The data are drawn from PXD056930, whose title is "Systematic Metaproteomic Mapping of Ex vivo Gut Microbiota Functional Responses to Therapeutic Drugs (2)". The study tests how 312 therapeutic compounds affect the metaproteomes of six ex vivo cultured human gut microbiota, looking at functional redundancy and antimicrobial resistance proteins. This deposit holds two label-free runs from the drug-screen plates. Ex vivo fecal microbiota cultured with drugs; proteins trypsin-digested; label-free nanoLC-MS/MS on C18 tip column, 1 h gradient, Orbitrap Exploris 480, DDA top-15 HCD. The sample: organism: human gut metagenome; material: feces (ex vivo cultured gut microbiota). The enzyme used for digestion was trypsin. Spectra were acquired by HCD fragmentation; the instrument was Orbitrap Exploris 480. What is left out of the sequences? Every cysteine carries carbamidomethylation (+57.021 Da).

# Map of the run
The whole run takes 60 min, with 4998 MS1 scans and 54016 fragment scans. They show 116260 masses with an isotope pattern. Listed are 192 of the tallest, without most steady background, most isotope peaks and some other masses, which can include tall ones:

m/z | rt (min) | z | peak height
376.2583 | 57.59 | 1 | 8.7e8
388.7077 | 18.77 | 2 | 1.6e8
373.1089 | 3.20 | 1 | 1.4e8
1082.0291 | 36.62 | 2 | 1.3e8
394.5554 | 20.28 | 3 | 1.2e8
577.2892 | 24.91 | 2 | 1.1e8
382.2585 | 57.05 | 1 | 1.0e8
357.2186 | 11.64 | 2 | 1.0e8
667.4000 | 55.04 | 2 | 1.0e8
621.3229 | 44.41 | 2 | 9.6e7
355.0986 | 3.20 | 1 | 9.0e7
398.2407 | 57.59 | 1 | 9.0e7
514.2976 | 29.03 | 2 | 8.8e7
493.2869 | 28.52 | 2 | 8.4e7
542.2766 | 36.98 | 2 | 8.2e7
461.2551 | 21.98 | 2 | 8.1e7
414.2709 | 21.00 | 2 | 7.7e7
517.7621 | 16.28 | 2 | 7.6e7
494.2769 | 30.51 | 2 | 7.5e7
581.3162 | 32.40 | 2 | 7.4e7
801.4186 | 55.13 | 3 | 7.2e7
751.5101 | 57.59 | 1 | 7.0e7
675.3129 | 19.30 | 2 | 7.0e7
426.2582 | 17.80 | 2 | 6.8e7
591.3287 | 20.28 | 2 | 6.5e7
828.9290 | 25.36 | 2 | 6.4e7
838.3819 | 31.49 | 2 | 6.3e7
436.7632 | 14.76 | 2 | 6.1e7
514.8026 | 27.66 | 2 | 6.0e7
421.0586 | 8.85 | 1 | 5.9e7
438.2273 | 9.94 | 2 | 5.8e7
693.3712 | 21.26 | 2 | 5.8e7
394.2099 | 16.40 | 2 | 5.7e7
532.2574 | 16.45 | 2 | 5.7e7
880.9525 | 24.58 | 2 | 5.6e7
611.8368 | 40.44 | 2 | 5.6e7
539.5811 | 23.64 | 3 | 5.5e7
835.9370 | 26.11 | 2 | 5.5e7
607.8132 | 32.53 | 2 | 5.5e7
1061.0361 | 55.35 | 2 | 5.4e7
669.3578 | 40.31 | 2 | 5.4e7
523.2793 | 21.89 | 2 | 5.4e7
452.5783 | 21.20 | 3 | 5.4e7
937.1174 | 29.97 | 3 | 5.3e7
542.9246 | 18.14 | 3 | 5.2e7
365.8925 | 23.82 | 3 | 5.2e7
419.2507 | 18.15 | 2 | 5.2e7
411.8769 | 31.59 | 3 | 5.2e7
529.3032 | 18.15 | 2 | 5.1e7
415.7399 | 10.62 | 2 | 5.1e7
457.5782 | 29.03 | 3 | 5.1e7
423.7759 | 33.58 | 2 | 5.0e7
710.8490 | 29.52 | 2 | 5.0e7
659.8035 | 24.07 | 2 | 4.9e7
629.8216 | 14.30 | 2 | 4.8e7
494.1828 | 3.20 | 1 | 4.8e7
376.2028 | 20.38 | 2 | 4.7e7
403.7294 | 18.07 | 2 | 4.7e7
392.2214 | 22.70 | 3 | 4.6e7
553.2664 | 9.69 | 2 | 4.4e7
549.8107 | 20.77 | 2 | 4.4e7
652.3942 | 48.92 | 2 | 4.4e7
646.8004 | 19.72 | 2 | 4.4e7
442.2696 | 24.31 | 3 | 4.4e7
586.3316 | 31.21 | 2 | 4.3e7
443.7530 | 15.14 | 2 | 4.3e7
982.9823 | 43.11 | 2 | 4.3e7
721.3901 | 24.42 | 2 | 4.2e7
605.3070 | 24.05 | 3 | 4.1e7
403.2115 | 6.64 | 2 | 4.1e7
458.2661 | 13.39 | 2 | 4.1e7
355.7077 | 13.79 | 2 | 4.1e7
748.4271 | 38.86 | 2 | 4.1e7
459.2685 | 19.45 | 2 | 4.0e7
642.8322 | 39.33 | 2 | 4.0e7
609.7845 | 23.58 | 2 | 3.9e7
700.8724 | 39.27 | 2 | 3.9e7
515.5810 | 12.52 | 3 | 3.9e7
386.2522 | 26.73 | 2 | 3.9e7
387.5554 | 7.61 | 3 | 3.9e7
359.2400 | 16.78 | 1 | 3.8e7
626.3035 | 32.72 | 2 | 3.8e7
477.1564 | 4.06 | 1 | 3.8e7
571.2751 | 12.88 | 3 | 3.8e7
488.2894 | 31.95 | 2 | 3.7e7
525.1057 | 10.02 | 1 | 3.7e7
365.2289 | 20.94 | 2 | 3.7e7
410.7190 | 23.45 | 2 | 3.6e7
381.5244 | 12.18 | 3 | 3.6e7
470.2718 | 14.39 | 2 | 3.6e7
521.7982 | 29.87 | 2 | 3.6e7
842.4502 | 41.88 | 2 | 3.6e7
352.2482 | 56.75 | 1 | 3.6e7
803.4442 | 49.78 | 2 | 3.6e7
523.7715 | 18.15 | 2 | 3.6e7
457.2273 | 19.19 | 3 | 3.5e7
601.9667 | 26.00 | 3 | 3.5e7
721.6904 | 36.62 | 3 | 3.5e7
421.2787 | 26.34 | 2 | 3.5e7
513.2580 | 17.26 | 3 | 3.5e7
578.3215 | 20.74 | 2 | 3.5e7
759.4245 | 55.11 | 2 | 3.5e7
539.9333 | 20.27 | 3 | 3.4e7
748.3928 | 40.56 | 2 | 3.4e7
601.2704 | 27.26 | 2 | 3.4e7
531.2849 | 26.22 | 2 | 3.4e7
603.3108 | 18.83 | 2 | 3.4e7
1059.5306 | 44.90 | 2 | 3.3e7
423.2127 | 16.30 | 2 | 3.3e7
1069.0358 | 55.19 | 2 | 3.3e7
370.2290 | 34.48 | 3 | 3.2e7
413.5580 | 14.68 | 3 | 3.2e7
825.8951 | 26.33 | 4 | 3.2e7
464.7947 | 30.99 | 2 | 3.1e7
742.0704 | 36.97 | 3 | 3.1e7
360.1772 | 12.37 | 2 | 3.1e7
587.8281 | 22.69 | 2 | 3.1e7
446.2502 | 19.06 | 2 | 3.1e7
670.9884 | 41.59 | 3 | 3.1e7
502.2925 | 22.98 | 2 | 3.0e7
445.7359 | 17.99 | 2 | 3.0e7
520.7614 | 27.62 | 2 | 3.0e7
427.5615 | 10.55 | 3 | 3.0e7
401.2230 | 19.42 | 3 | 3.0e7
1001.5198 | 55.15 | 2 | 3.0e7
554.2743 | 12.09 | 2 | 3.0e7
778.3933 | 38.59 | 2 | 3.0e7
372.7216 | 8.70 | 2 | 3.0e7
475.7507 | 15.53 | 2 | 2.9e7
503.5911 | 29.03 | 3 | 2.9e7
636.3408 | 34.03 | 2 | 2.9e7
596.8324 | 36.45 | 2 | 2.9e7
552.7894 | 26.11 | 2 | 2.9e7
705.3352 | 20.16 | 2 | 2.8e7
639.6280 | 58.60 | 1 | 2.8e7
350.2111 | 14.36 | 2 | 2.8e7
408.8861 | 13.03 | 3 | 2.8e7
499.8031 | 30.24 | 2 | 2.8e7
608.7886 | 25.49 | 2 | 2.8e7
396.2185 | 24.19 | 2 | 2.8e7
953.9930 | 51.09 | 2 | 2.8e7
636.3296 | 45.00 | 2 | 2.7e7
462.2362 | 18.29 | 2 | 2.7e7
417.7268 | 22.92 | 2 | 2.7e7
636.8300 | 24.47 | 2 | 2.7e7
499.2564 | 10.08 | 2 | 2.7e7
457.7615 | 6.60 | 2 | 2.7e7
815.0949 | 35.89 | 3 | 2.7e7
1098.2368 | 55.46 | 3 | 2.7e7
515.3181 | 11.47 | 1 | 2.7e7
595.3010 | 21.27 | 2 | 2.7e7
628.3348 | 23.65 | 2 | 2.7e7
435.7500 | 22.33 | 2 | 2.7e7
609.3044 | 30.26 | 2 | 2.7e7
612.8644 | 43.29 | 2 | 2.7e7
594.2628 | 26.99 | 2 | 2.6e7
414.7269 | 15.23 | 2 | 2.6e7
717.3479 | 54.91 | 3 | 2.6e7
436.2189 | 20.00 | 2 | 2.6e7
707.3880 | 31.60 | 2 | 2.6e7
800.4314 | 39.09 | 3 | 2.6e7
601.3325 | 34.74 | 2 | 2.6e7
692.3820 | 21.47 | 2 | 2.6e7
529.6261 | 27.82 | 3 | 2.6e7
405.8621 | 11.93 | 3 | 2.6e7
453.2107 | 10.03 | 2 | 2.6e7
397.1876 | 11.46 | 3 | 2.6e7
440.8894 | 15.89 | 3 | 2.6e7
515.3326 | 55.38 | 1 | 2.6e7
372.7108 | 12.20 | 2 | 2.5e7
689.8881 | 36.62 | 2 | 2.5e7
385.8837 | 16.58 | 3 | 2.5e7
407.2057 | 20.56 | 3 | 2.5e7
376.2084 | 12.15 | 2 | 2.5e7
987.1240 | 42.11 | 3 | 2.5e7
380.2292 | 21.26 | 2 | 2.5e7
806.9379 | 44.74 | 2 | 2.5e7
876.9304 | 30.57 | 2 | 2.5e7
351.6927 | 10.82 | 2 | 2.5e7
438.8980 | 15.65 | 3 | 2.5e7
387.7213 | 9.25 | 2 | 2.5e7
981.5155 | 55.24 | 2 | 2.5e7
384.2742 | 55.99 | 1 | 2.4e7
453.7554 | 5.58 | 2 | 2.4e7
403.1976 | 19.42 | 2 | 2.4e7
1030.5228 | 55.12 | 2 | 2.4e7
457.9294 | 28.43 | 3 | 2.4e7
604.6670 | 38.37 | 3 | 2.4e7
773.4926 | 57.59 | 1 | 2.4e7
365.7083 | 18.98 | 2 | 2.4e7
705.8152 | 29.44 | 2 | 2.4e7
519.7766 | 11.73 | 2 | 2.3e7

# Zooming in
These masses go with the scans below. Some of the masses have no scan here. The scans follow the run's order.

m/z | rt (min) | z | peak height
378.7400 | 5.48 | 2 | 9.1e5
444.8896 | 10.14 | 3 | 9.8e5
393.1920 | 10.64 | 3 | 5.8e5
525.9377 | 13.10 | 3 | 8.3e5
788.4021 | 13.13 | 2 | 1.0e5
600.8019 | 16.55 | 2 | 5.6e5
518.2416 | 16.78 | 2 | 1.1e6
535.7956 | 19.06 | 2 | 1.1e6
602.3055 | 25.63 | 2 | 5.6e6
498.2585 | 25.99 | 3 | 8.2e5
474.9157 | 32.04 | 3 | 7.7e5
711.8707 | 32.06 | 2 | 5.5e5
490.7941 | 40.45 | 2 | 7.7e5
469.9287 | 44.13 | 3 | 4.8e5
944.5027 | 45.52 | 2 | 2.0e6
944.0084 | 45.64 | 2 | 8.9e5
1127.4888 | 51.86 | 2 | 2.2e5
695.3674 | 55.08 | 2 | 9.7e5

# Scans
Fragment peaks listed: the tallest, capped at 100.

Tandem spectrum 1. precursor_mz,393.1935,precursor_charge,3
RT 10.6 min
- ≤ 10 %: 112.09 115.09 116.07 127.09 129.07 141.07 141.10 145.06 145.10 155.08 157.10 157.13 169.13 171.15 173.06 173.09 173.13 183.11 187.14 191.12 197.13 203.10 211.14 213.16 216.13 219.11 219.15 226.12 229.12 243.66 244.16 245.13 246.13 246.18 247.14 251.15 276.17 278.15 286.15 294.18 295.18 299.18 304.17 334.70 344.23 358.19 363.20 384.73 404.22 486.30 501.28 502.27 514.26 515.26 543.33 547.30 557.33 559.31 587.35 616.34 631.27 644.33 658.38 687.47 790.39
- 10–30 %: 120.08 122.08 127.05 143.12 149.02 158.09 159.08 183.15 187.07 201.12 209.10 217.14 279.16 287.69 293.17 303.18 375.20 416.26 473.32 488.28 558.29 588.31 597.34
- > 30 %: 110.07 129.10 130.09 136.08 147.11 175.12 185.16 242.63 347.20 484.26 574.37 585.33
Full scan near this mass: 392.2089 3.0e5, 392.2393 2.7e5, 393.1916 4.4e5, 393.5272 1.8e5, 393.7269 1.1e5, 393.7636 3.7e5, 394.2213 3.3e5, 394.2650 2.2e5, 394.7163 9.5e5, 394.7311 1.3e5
Fragment matches: -
Putative IDs: not identified

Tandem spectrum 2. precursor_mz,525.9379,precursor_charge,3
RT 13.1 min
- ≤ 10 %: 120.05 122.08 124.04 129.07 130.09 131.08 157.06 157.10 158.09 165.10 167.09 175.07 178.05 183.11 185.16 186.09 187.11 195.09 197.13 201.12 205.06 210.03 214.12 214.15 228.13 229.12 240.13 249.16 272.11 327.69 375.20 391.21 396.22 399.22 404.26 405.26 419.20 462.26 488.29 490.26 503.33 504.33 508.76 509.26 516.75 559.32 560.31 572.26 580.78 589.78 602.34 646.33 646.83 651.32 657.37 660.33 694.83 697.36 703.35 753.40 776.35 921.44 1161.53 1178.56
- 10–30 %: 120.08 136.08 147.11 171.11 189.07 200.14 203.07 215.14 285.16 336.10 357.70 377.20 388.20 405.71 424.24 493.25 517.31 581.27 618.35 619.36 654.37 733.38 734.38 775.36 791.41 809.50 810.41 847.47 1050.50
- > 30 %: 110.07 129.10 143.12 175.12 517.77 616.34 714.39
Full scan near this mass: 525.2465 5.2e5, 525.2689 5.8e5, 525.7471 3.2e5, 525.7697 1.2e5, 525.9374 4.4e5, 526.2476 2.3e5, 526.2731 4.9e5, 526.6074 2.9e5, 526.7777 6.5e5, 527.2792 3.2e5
Fragment matches: 110.07 -> Imm-H, 143.12 -> a2, 158.09 -> y1-NH3, 171.11 -> b2, 175.12 -> y1, 285.16 -> b3, 327.69 -> y6(2+), 396.22 -> y7(2+), 516.75 -> y10-H2O(2+), 517.31 -> y5, 580.78 -> y11-H2O(2+), 581.27 -> y11-NH3(2+), 589.78 -> y11(2+), 646.33 -> y12(2+), 654.37 -> y6, 694.83 -> y13-NH3(2+), 703.35 -> y13(2+), 1050.50 -> y10, 1161.53 -> y11-NH3, 1178.56 -> y11
Putative IDs:
- AVNIQGSDHHGTIAR: confident, 99%
Likely also present: EIGHGALAER (2+, m/z 526.78): 375.20 -> y3, 559.32 -> y5, 616.34 -> y6, 753.40 -> y7

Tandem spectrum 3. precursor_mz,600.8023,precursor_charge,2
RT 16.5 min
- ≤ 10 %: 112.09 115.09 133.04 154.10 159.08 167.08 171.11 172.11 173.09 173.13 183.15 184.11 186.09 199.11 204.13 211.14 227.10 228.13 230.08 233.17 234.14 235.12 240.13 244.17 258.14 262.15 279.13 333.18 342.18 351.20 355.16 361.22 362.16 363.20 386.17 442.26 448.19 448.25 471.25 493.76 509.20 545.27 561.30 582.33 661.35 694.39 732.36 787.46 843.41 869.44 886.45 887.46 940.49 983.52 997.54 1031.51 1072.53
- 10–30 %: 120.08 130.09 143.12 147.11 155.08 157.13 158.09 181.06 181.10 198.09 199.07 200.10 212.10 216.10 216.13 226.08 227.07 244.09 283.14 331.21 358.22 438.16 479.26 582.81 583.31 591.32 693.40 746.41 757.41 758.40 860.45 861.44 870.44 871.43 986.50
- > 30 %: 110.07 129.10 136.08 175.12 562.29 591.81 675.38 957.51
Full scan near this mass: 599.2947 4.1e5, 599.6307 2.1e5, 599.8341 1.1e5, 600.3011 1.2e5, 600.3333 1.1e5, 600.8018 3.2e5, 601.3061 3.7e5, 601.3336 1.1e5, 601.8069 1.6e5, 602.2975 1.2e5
Fragment matches: 112.09 -> Imm-R-NH3, 158.09 -> y1-NH3, 175.12 -> y1, 216.10 -> a2, 226.08 -> b2-H2O, 227.07 -> b2-NH3, 244.09 -> b2, 262.15 -> y2, 283.14 -> internal PNA, 361.22 -> y3, 438.16 -> b4-NH3, 448.25 -> y4, 479.26 -> y9(2+), 509.20 -> b5-NH3, 545.27 -> y5-NH3, 562.29 -> y5, 675.38 -> y6, 746.41 -> y7, 860.45 -> y8, 940.49 -> y9-NH3, 957.51 -> y9, 1072.53 -> y10
Putative IDs:
- QDPNALNSVSR: confident, 99%

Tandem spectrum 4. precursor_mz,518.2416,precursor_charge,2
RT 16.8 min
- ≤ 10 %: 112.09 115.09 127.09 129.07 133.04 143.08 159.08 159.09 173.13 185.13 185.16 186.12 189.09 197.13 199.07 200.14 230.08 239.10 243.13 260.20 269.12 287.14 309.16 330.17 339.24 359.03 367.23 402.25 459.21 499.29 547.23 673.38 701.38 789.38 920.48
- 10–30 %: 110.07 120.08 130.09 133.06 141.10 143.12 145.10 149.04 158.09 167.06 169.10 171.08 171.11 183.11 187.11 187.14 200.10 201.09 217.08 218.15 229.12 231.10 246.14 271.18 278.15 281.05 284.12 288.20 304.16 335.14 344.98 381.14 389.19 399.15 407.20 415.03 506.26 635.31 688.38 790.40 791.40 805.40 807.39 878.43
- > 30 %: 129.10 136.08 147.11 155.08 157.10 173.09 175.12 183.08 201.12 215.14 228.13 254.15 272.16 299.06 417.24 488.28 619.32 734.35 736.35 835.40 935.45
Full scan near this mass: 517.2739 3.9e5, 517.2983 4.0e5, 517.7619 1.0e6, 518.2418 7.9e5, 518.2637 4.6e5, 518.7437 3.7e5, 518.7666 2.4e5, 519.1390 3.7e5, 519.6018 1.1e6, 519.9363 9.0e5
Fragment matches: 112.09 -> Imm-R-NH3, 158.09 -> y1-NH3, 173.09 -> a2, 175.12 -> y1, 183.08 -> b2-H2O, 201.09 -> b2, 284.12 -> b3-H2O, 287.14 -> y2-NH3, 304.16 -> y2, 399.15 -> b4-H2O, 417.24 -> y3, 488.28 -> y4, 619.32 -> y5, 734.35 -> y6, 835.40 -> y7
Putative IDs:
- EATDMAIER: confident, 99%
Likely also present: VGAATEVEMK (2+, m/z 517.76): 147.11 -> y1, 157.10 -> b2, 228.13 -> b3, 278.15 -> y2, 407.20 -> y3, 506.26 -> y4, 635.31 -> y5, 736.35 -> y6, 807.39 -> y7, 878.43 -> y8, 935.45 -> y9

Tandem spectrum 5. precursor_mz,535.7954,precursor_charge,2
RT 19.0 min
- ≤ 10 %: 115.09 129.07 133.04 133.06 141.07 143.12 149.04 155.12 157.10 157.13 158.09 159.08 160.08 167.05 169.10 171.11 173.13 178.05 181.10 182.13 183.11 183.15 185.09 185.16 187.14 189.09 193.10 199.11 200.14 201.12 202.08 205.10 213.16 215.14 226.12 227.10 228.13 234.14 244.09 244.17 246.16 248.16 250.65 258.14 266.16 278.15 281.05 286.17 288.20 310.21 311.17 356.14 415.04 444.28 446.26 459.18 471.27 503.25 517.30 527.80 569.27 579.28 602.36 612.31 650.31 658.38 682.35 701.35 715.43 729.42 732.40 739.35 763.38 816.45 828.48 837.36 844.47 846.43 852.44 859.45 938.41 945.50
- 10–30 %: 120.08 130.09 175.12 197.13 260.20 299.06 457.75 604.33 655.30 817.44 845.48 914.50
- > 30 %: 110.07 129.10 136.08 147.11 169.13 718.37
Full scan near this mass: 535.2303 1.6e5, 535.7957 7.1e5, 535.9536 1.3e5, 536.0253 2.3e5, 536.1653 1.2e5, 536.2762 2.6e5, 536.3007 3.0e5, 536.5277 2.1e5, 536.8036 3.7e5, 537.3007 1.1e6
Fragment matches: 129.10 -> a2, 130.09 -> y1-NH3, 147.11 -> y1, 157.10 -> b2, 260.20 -> y2, 311.17 -> internal PVN, 446.26 -> y4, 457.75 -> y9(2+), 517.30 -> y5, 604.33 -> y6, 701.35 -> y7-NH3, 718.37 -> y7, 817.44 -> y8, 914.50 -> y9
Putative IDs:
- GVPVNSAADLK: confident, 99%

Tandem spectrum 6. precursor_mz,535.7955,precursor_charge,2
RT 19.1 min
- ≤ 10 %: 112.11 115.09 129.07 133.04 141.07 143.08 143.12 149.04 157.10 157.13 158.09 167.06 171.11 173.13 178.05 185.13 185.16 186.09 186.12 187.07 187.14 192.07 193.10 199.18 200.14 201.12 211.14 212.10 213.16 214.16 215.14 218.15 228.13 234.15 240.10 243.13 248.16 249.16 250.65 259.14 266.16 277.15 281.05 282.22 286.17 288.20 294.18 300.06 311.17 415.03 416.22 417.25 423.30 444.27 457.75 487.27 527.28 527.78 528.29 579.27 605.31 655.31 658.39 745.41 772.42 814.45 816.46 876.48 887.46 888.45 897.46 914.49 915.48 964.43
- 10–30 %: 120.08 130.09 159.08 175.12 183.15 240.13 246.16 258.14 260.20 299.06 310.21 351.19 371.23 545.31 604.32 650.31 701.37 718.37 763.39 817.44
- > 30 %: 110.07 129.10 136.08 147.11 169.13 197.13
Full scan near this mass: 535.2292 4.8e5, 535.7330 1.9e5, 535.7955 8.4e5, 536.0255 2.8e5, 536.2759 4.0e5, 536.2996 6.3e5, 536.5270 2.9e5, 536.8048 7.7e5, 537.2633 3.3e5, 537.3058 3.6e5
The same precursor as scan 5 and at about the same time. Recurring here: that scan's b2, y1, y2, y6, y7, y8, y9 and y9(2+).
Fragment matches: 129.10 -> a2, 130.09 -> y1-NH3, 147.11 -> y1, 157.10 -> b2, 260.20 -> y2, 311.17 -> internal PVN, 457.75 -> y9(2+), 527.28 -> p-NH3(2+), 527.78 -> p-NH3(2+) isotope, 604.32 -> y6, 718.37 -> y7, 817.44 -> y8, 897.46 -> y9-NH3, 914.49 -> y9
Putative IDs:
- GVPVNSAADLK: confident, 99%

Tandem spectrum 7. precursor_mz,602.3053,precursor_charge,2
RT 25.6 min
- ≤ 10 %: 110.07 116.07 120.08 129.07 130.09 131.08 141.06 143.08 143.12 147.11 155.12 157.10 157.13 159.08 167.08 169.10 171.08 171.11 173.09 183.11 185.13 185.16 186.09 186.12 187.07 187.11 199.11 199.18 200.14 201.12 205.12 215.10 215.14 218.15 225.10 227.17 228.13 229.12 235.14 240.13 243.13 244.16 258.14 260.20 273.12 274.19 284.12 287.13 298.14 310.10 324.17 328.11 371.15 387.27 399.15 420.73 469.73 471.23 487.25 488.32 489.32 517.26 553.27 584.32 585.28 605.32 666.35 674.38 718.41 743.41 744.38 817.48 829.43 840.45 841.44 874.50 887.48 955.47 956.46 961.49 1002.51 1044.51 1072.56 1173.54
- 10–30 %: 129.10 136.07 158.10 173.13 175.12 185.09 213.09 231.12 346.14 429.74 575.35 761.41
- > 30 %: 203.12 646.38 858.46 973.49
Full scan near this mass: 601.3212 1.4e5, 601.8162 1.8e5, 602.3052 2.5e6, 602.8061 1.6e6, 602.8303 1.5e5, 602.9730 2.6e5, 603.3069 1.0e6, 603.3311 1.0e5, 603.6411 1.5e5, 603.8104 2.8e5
Fragment matches: 175.12 -> y1, 185.09 -> internal DP-CO, 187.07 -> internal DA, 187.11 -> internal VD-CO, 203.12 -> a2, 213.09 -> internal DP, 215.10 -> internal VD, 215.14 -> internal TL, 231.12 -> b2, 274.19 -> y2, 284.12 -> internal PDA, 328.11 -> internal DPD, 346.14 -> b3, 371.15 -> internal PDAS, 387.27 -> y3, 399.15 -> internal DPDA, 420.73 -> y8-H2O(2+), 429.74 -> y8(2+), 487.25 -> y9(2+), 488.32 -> y4, 575.35 -> y5, 585.28 -> internal PDASTL, 646.38 -> y6, 761.41 -> y7, 840.45 -> y8-H2O, 841.44 -> y8-NH3, 858.46 -> y8, 955.47 -> y9-H2O, 956.46 -> y9-NH3, 973.49 -> y9, 1072.56 -> y10
Putative IDs:
- MVDPDASTLVR: confident, 99%

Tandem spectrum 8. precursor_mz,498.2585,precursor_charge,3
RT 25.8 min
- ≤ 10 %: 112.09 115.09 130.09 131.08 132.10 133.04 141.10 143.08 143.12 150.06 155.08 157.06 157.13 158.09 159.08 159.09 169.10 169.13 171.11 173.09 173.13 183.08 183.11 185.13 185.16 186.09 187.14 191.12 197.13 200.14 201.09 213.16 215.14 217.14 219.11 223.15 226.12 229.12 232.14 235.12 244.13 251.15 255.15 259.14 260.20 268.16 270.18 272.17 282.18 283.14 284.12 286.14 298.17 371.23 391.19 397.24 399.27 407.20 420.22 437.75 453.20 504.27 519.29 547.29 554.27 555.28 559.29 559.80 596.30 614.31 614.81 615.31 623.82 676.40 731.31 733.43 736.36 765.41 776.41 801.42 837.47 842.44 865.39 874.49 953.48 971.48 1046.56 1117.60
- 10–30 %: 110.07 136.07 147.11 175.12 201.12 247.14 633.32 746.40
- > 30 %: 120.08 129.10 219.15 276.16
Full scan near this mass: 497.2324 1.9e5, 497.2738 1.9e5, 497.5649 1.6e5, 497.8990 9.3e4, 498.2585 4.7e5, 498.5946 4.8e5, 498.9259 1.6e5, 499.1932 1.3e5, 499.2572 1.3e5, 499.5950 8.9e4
Fragment matches: 112.09 -> Imm-R-NH3, 120.08 -> Imm-F, 158.09 -> y1-NH3, 173.09 -> internal EA-CO, 175.12 -> y1, 183.08 -> internal EA-H2O, 201.09 -> internal EA, 201.12 -> internal VE-CO, 219.15 -> a2, 229.12 -> internal VE, 244.13 -> y4-NH3(2+), 247.14 -> b2, 259.14 -> y2-NH3, 276.16 -> y2, 391.19 -> y3, 437.75 -> y7(2+), 504.27 -> y4, 559.29 -> y10(2+), 614.81 -> y11-H2O(2+), 615.31 -> y5-H2O, 633.32 -> y5, 746.40 -> y6, 842.44 -> b8-H2O, 874.49 -> y7, 971.48 -> b9-H2O
Putative IDs:
- FVEAGDKIEIDTR: confident, 99%

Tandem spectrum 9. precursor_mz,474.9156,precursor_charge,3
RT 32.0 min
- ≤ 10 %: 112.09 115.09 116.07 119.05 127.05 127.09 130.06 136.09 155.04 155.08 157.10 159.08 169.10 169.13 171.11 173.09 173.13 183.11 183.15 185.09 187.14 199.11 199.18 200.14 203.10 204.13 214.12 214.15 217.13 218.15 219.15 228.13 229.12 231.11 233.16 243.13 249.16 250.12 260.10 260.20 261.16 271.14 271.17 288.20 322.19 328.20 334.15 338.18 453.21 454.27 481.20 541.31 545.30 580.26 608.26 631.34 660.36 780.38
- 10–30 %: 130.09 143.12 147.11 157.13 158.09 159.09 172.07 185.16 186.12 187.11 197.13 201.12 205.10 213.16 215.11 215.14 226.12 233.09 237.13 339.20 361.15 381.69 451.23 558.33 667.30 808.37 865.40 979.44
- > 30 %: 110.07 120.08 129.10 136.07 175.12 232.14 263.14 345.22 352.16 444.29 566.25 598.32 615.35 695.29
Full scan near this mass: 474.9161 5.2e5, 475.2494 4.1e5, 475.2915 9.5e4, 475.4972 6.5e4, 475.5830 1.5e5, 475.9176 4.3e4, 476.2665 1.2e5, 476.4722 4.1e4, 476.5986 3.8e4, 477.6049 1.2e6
Fragment matches: 110.07 -> Imm-H, 112.09 -> Imm-R-NH3, 143.12 -> internal IG-CO, 158.09 -> y1-NH3, 171.11 -> internal IG, 172.07 -> internal GN, 175.12 -> y1, 185.16 -> internal VI-CO, 186.12 -> internal NV-CO, 187.11 -> a2, 213.16 -> internal VI, 214.12 -> internal NV, 215.11 -> y2-NH3, 226.12 -> b4(2+), 232.14 -> y2, 237.13 -> internal VH, 271.14 -> internal GNV, 328.20 -> y3-NH3, 334.15 -> b3-H2O, 345.22 -> y3, 352.16 -> b3, 444.29 -> y4, 451.23 -> b4, 481.20 -> internal HVDE, 541.31 -> y5-NH3, 558.33 -> y5, 566.25 -> b5, 598.32 -> y6-NH3, 615.35 -> y6, 667.30 -> a6, 695.29 -> b6, 780.38 -> a7, 808.37 -> b7, 865.40 -> b8, 979.44 -> b9
Putative IDs:
- DVHVDEIGNVIGR: confident, 99%

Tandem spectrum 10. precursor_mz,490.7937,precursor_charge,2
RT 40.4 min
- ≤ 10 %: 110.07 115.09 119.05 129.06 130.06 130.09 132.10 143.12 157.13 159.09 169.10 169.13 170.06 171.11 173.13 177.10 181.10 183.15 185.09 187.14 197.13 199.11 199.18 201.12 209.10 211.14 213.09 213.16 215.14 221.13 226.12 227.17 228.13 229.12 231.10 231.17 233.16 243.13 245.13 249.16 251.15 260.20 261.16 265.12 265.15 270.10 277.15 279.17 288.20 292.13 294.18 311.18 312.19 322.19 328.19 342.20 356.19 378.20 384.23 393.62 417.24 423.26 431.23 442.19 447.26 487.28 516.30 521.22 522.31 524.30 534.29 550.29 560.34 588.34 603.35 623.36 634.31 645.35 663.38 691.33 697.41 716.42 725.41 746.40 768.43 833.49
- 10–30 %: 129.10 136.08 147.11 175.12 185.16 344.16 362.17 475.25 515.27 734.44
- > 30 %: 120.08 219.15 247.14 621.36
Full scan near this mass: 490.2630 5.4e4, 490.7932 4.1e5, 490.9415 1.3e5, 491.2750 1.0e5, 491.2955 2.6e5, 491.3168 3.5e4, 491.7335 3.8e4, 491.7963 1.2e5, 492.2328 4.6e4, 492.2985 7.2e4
Fragment matches: 120.08 -> Imm-F, 129.10 -> y1-H2O, 130.09 -> y1-NH3, 136.08 -> Imm-Y, 147.11 -> y1, 171.11 -> internal PT-CO, 181.10 -> internal PT-H2O, 183.15 -> internal IP-CO, 185.16 -> internal VI-CO, 199.11 -> internal PT, 211.14 -> internal IP, 213.16 -> internal VI, 219.15 -> a2, 247.14 -> b2, 249.16 -> internal YL-CO, 260.20 -> y2, 265.12 -> internal TY, 277.15 -> internal YL, 294.18 -> internal IPT-H2O, 311.18 -> y5(2+), 312.19 -> internal IPT, 344.16 -> internal PTY-H2O, 362.17 -> internal PTY, 378.20 -> internal TYL, 423.26 -> y3, 475.25 -> internal IPTY, 524.30 -> y4, 603.35 -> y5-H2O, 621.36 -> y5, 734.44 -> y6
Putative IDs:
- FVIPTYLK: confident, 99%

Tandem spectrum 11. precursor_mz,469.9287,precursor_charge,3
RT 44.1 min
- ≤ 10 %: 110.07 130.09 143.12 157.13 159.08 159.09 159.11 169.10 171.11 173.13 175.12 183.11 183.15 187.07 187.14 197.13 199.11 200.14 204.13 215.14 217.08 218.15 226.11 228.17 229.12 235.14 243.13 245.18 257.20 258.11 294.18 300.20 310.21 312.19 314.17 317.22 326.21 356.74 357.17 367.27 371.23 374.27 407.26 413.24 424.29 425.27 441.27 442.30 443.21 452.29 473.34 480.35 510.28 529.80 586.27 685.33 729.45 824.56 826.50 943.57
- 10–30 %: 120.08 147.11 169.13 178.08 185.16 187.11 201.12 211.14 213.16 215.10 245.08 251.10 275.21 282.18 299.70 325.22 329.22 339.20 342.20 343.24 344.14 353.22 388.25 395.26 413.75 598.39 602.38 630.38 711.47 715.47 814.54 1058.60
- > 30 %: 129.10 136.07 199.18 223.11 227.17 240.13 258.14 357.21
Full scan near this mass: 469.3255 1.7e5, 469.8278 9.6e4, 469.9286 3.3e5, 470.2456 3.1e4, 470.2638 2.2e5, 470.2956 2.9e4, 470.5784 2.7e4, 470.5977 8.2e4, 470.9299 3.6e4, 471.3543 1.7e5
Fragment matches: 129.10 -> y1-H2O, 130.09 -> y1-NH3, 136.07 -> Imm-Y, 147.11 -> y1, 223.11 -> a2, 251.10 -> b2, 257.20 -> y2-H2O, 275.21 -> y2, 342.20 -> internal EVL, 344.14 -> internal VDE, 374.27 -> y3, 441.27 -> internal VLEV, 443.21 -> internal VDEV, 473.34 -> y4, 529.80 -> y9(2+), 602.38 -> y5, 715.47 -> y6, 814.54 -> y7, 943.57 -> y8, 1058.60 -> y9
Putative IDs:
- SYVDEVLEVVKK: confident, 99%

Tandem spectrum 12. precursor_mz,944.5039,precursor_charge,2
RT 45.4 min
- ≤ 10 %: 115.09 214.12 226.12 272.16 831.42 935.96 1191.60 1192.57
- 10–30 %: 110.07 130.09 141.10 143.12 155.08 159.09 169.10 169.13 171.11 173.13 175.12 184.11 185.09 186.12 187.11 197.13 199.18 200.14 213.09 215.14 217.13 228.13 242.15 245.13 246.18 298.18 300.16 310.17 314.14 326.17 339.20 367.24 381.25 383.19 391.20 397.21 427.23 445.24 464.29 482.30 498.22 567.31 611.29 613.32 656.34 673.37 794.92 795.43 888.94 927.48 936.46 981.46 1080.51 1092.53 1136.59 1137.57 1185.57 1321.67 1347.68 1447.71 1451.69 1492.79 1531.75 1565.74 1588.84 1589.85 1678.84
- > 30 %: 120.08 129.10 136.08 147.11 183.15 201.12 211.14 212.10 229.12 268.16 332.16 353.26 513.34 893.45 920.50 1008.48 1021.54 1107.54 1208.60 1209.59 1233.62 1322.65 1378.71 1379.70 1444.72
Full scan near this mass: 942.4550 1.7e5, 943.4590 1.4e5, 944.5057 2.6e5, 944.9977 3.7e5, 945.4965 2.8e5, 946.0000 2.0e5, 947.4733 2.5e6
Fragment matches: 129.10 -> y1-H2O, 130.09 -> y1-NH3, 136.08 -> Imm-Y, 147.11 -> y1, 201.12 -> a2, 229.12 -> b2, 246.18 -> y2, 268.16 -> internal PLG, 272.16 -> a3, 300.16 -> b3, 339.20 -> internal APLG, 367.24 -> internal PGIV, 381.25 -> internal PLGI, 397.21 -> b4, 482.30 -> internal PLGIT, 513.34 -> y5, 567.31 -> b6, 656.34 -> y6-NH3, 673.37 -> y6, 794.92 -> y15(2+), 795.43 -> y15(2+) isotope, 893.45 -> y8, 1008.48 -> y9, 1107.54 -> y10, 1208.60 -> y11, 1209.59 -> y11 isotope, 1321.67 -> y12, 1378.71 -> y13, 1379.70 -> y13 isotope, 1588.84 -> y15, 1589.85 -> y15 isotope
Putative IDs:
- DLAPLGITVN[+0.9840]GYCPGIVK: confident, 99%

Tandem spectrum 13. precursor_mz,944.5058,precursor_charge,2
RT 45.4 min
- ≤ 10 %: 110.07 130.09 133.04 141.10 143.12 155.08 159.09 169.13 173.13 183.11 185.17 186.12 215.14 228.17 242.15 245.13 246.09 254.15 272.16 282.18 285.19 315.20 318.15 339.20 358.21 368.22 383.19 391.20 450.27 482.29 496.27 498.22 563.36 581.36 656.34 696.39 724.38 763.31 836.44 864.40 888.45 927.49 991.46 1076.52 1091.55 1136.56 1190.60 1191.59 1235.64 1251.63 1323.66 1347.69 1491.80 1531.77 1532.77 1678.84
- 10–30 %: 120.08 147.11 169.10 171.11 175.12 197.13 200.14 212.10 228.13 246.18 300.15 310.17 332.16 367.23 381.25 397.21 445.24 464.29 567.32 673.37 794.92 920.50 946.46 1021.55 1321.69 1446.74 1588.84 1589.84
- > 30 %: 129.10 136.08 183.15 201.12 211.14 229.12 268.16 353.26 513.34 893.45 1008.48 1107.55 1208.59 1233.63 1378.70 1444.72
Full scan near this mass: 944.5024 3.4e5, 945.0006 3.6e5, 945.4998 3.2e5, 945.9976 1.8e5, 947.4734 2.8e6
The same precursor as scan 12 and at about the same time. Recurring here: that scan's y6, y8, y9, y10, y11, y13, y15 and y15(2+).
Fragment matches: 129.10 -> y1-H2O, 130.09 -> y1-NH3, 133.04 -> Imm-C(cam), 136.08 -> Imm-Y, 141.10 -> internal AP-CO, 143.12 -> internal LG-CO, 147.11 -> y1, 155.08 -> internal PG, 169.10 -> internal AP, 171.11 -> internal LG, 183.15 -> internal PL-CO, 197.13 -> internal IT-H2O, 201.12 -> a2, 211.14 -> internal PL, 215.14 -> internal IT, 228.17 -> y2-H2O, 229.12 -> b2, 246.18 -> y2, 268.16 -> internal PLG, 282.18 -> internal LAP, 300.15 -> b3, 339.20 -> internal APLG, 367.23 -> internal PGIV, 381.25 -> internal PLGI, 397.21 -> b4, 482.29 -> internal PLGIT, 513.34 -> y5, 581.36 -> internal PLGITV, 656.34 -> y6-NH3, 673.37 -> y6, 794.92 -> y15(2+), 836.44 -> y7, 893.45 -> y8, 1008.48 -> y9, 1107.55 -> y10, 1208.59 -> y11, 1378.70 -> y13, 1491.80 -> y14, 1588.84 -> y15, 1589.84 -> y15 isotope
Putative IDs:
- DLAPLGITVN[+0.9840]GYCPGIVK: probable, 90%

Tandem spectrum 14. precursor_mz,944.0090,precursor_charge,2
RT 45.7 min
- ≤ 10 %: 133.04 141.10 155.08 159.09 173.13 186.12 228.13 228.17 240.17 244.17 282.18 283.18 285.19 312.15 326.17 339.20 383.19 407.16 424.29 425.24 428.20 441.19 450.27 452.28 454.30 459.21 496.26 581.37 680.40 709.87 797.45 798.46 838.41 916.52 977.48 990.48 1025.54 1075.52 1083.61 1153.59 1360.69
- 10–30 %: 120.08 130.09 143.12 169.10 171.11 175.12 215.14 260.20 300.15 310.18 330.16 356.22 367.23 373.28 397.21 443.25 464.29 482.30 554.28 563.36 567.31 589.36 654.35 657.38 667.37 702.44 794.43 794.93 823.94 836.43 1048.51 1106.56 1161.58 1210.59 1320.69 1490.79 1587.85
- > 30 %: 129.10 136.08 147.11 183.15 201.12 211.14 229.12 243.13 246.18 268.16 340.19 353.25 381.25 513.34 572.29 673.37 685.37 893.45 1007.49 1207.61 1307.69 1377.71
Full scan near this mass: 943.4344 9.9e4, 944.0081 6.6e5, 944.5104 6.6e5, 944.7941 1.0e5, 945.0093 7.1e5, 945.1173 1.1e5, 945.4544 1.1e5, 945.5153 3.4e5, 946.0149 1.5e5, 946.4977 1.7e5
Compared with scan 12, this peptide measures about 0.99 Da lighter. Recurring here: that scan's b3, b4, b6, y1, y2, y5, y6 and y8. Moved by the same mass: scan 12's y9 to 1007.49, y10 to 1106.56, y11 to 1207.61, y12 to 1320.69, y13 to 1377.71.
Fragment matches: 129.10 -> y1-H2O, 130.09 -> y1-NH3, 133.04 -> Imm-C(cam), 136.08 -> Imm-Y, 147.11 -> y1, 201.12 -> a2, 228.17 -> y2-H2O, 229.12 -> b2, 246.18 -> y2, 268.16 -> internal PLG, 282.18 -> internal LAP, 300.15 -> b3, 339.20 -> internal APLG, 367.23 -> internal PGIV, 381.25 -> internal PLGI, 397.21 -> b4, 428.20 -> internal CPGI, 482.30 -> internal PLGIT, 513.34 -> y5, 567.31 -> b6, 673.37 -> y6, 680.40 -> b7, 794.43 -> y15(2+), 794.93 -> y15(2+) isotope, 836.43 -> y7, 893.45 -> y8, 1007.49 -> y9, 1106.56 -> y10, 1207.61 -> y11, 1320.69 -> y12, 1360.69 -> y13-NH3, 1377.71 -> y13, 1490.79 -> y14, 1587.85 -> y15
Putative IDs:
- DLAPLGITVNGYCPGIVK: confident, 99%

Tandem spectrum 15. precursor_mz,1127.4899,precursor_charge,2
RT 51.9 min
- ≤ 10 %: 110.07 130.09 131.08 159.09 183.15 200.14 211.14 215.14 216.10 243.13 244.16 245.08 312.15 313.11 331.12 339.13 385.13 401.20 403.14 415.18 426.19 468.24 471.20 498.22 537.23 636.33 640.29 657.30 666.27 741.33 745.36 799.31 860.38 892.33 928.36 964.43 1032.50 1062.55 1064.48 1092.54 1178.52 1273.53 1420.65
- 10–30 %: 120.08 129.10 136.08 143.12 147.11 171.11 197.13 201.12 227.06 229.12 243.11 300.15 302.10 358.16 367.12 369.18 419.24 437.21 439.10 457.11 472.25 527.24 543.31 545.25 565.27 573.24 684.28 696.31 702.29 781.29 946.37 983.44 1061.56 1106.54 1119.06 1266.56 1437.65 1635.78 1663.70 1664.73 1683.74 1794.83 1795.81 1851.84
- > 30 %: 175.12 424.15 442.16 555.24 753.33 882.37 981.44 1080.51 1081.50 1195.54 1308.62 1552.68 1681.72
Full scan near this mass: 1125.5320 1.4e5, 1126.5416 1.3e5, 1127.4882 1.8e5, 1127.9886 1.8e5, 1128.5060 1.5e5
Fragment matches: 120.08 -> Imm-F, 143.12 -> internal GL-CO, 171.11 -> internal GL, 175.12 -> y1, 201.12 -> internal LD-CO, 215.14 -> internal LE-CO, 216.10 -> internal GTG, 227.06 -> b2-H2O, 229.12 -> internal LD, 243.13 -> internal LE, 245.08 -> b2, 300.15 -> internal GLE, 302.10 -> b3, 331.12 -> internal DGTG, 385.13 -> b4-H2O, 403.14 -> b4, 437.21 -> y3, 442.16 -> b5-H2O, 545.25 -> a6, 555.24 -> b6-H2O, 565.27 -> y4, 573.24 -> b6, 684.28 -> b7-H2O, 696.31 -> y5, 702.29 -> b7, 753.33 -> y6, 799.31 -> b8-H2O, 882.37 -> y7, 928.36 -> b9-H2O, 946.37 -> b9, 964.43 -> y8-NH3, 981.44 -> y8, 1080.51 -> y9, 1178.52 -> y10-NH3, 1195.54 -> y10, 1273.53 -> b12, 1308.62 -> y11, 1420.65 -> y12-NH3, 1437.65 -> y12, 1552.68 -> y13, 1663.70 -> y14-H2O, 1664.73 -> y14-NH3, 1681.72 -> y14, 1794.83 -> y15, 1851.84 -> y16
Putative IDs:
- EDGTGLEDELDVVEGMQFDR: confident, 99%

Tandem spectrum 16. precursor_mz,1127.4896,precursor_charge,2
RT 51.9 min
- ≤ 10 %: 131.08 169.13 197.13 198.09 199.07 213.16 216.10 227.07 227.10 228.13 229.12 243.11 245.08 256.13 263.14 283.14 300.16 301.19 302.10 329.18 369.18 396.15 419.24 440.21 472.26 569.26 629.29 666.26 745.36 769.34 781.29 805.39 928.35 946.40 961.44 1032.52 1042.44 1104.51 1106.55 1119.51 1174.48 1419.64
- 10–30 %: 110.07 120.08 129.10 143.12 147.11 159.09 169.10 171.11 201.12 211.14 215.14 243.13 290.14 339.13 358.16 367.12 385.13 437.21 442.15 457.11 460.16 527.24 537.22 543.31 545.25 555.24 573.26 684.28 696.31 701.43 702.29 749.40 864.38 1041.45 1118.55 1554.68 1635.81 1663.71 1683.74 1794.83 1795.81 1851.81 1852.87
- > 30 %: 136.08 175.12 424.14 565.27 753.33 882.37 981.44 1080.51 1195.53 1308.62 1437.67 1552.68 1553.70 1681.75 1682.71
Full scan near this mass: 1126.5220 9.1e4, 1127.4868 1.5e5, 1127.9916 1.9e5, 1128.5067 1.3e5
The same precursor as scan 15 and at about the same time. Shared peaks include scan 15's y8, y9, y10, y11, y12, y13, y14 and y15.
Fragment matches: 120.08 -> Imm-F, 143.12 -> internal GL-CO, 171.11 -> internal GL, 175.12 -> y1, 198.09 -> internal GTG-H2O, 201.12 -> internal LD-CO, 215.14 -> internal LE-CO, 216.10 -> internal GTG, 227.07 -> b2-H2O, 229.12 -> internal LD, 243.13 -> internal LE, 245.08 -> b2, 290.14 -> y2, 300.16 -> internal GLE, 302.10 -> b3, 329.18 -> internal GTGL, 358.16 -> internal LED, 385.13 -> b4-H2O, 437.21 -> y3, 442.15 -> b5-H2O, 460.16 -> b5, 555.24 -> b6-H2O, 565.27 -> y4, 684.28 -> b7-H2O, 696.31 -> y5, 702.29 -> b7, 753.33 -> y6, 882.37 -> y7, 928.35 -> b9-H2O, 981.44 -> y8, 1080.51 -> y9, 1174.48 -> b11, 1195.53 -> y10, 1308.62 -> y11, 1419.64 -> y12-H2O, 1437.67 -> y12, 1552.68 -> y13, 1663.71 -> y14-H2O, 1681.75 -> y14, 1794.83 -> y15
Putative IDs:
- EDGTGLEDELDVVEGMQFDR: confident, 99%

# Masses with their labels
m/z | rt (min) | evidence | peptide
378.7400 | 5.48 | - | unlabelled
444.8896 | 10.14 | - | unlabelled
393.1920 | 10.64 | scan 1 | unlabelled
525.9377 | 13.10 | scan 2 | AVNIQGSDHHGTIAR
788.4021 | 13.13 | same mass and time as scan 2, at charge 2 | AVNIQGSDHHGTIAR
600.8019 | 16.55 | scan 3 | QDPNALNSVSR
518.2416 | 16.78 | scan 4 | EATDMAIER
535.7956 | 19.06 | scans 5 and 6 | GVPVNSAADLK
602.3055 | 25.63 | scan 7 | MVDPDASTLVR
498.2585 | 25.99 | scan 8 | FVEAGDKIEIDTR
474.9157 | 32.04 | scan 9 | DVHVDEIGNVIGR
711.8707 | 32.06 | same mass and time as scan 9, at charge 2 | DVHVDEIGNVIGR
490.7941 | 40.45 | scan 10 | FVIPTYLK
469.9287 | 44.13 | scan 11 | SYVDEVLEVVKK
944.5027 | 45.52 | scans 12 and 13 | DLAPLGITVN[+0.9840]GYCPGIVK
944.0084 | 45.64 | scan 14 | DLAPLGITVNGYCPGIVK
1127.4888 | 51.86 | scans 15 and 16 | EDGTGLEDELDVVEGMQFDR
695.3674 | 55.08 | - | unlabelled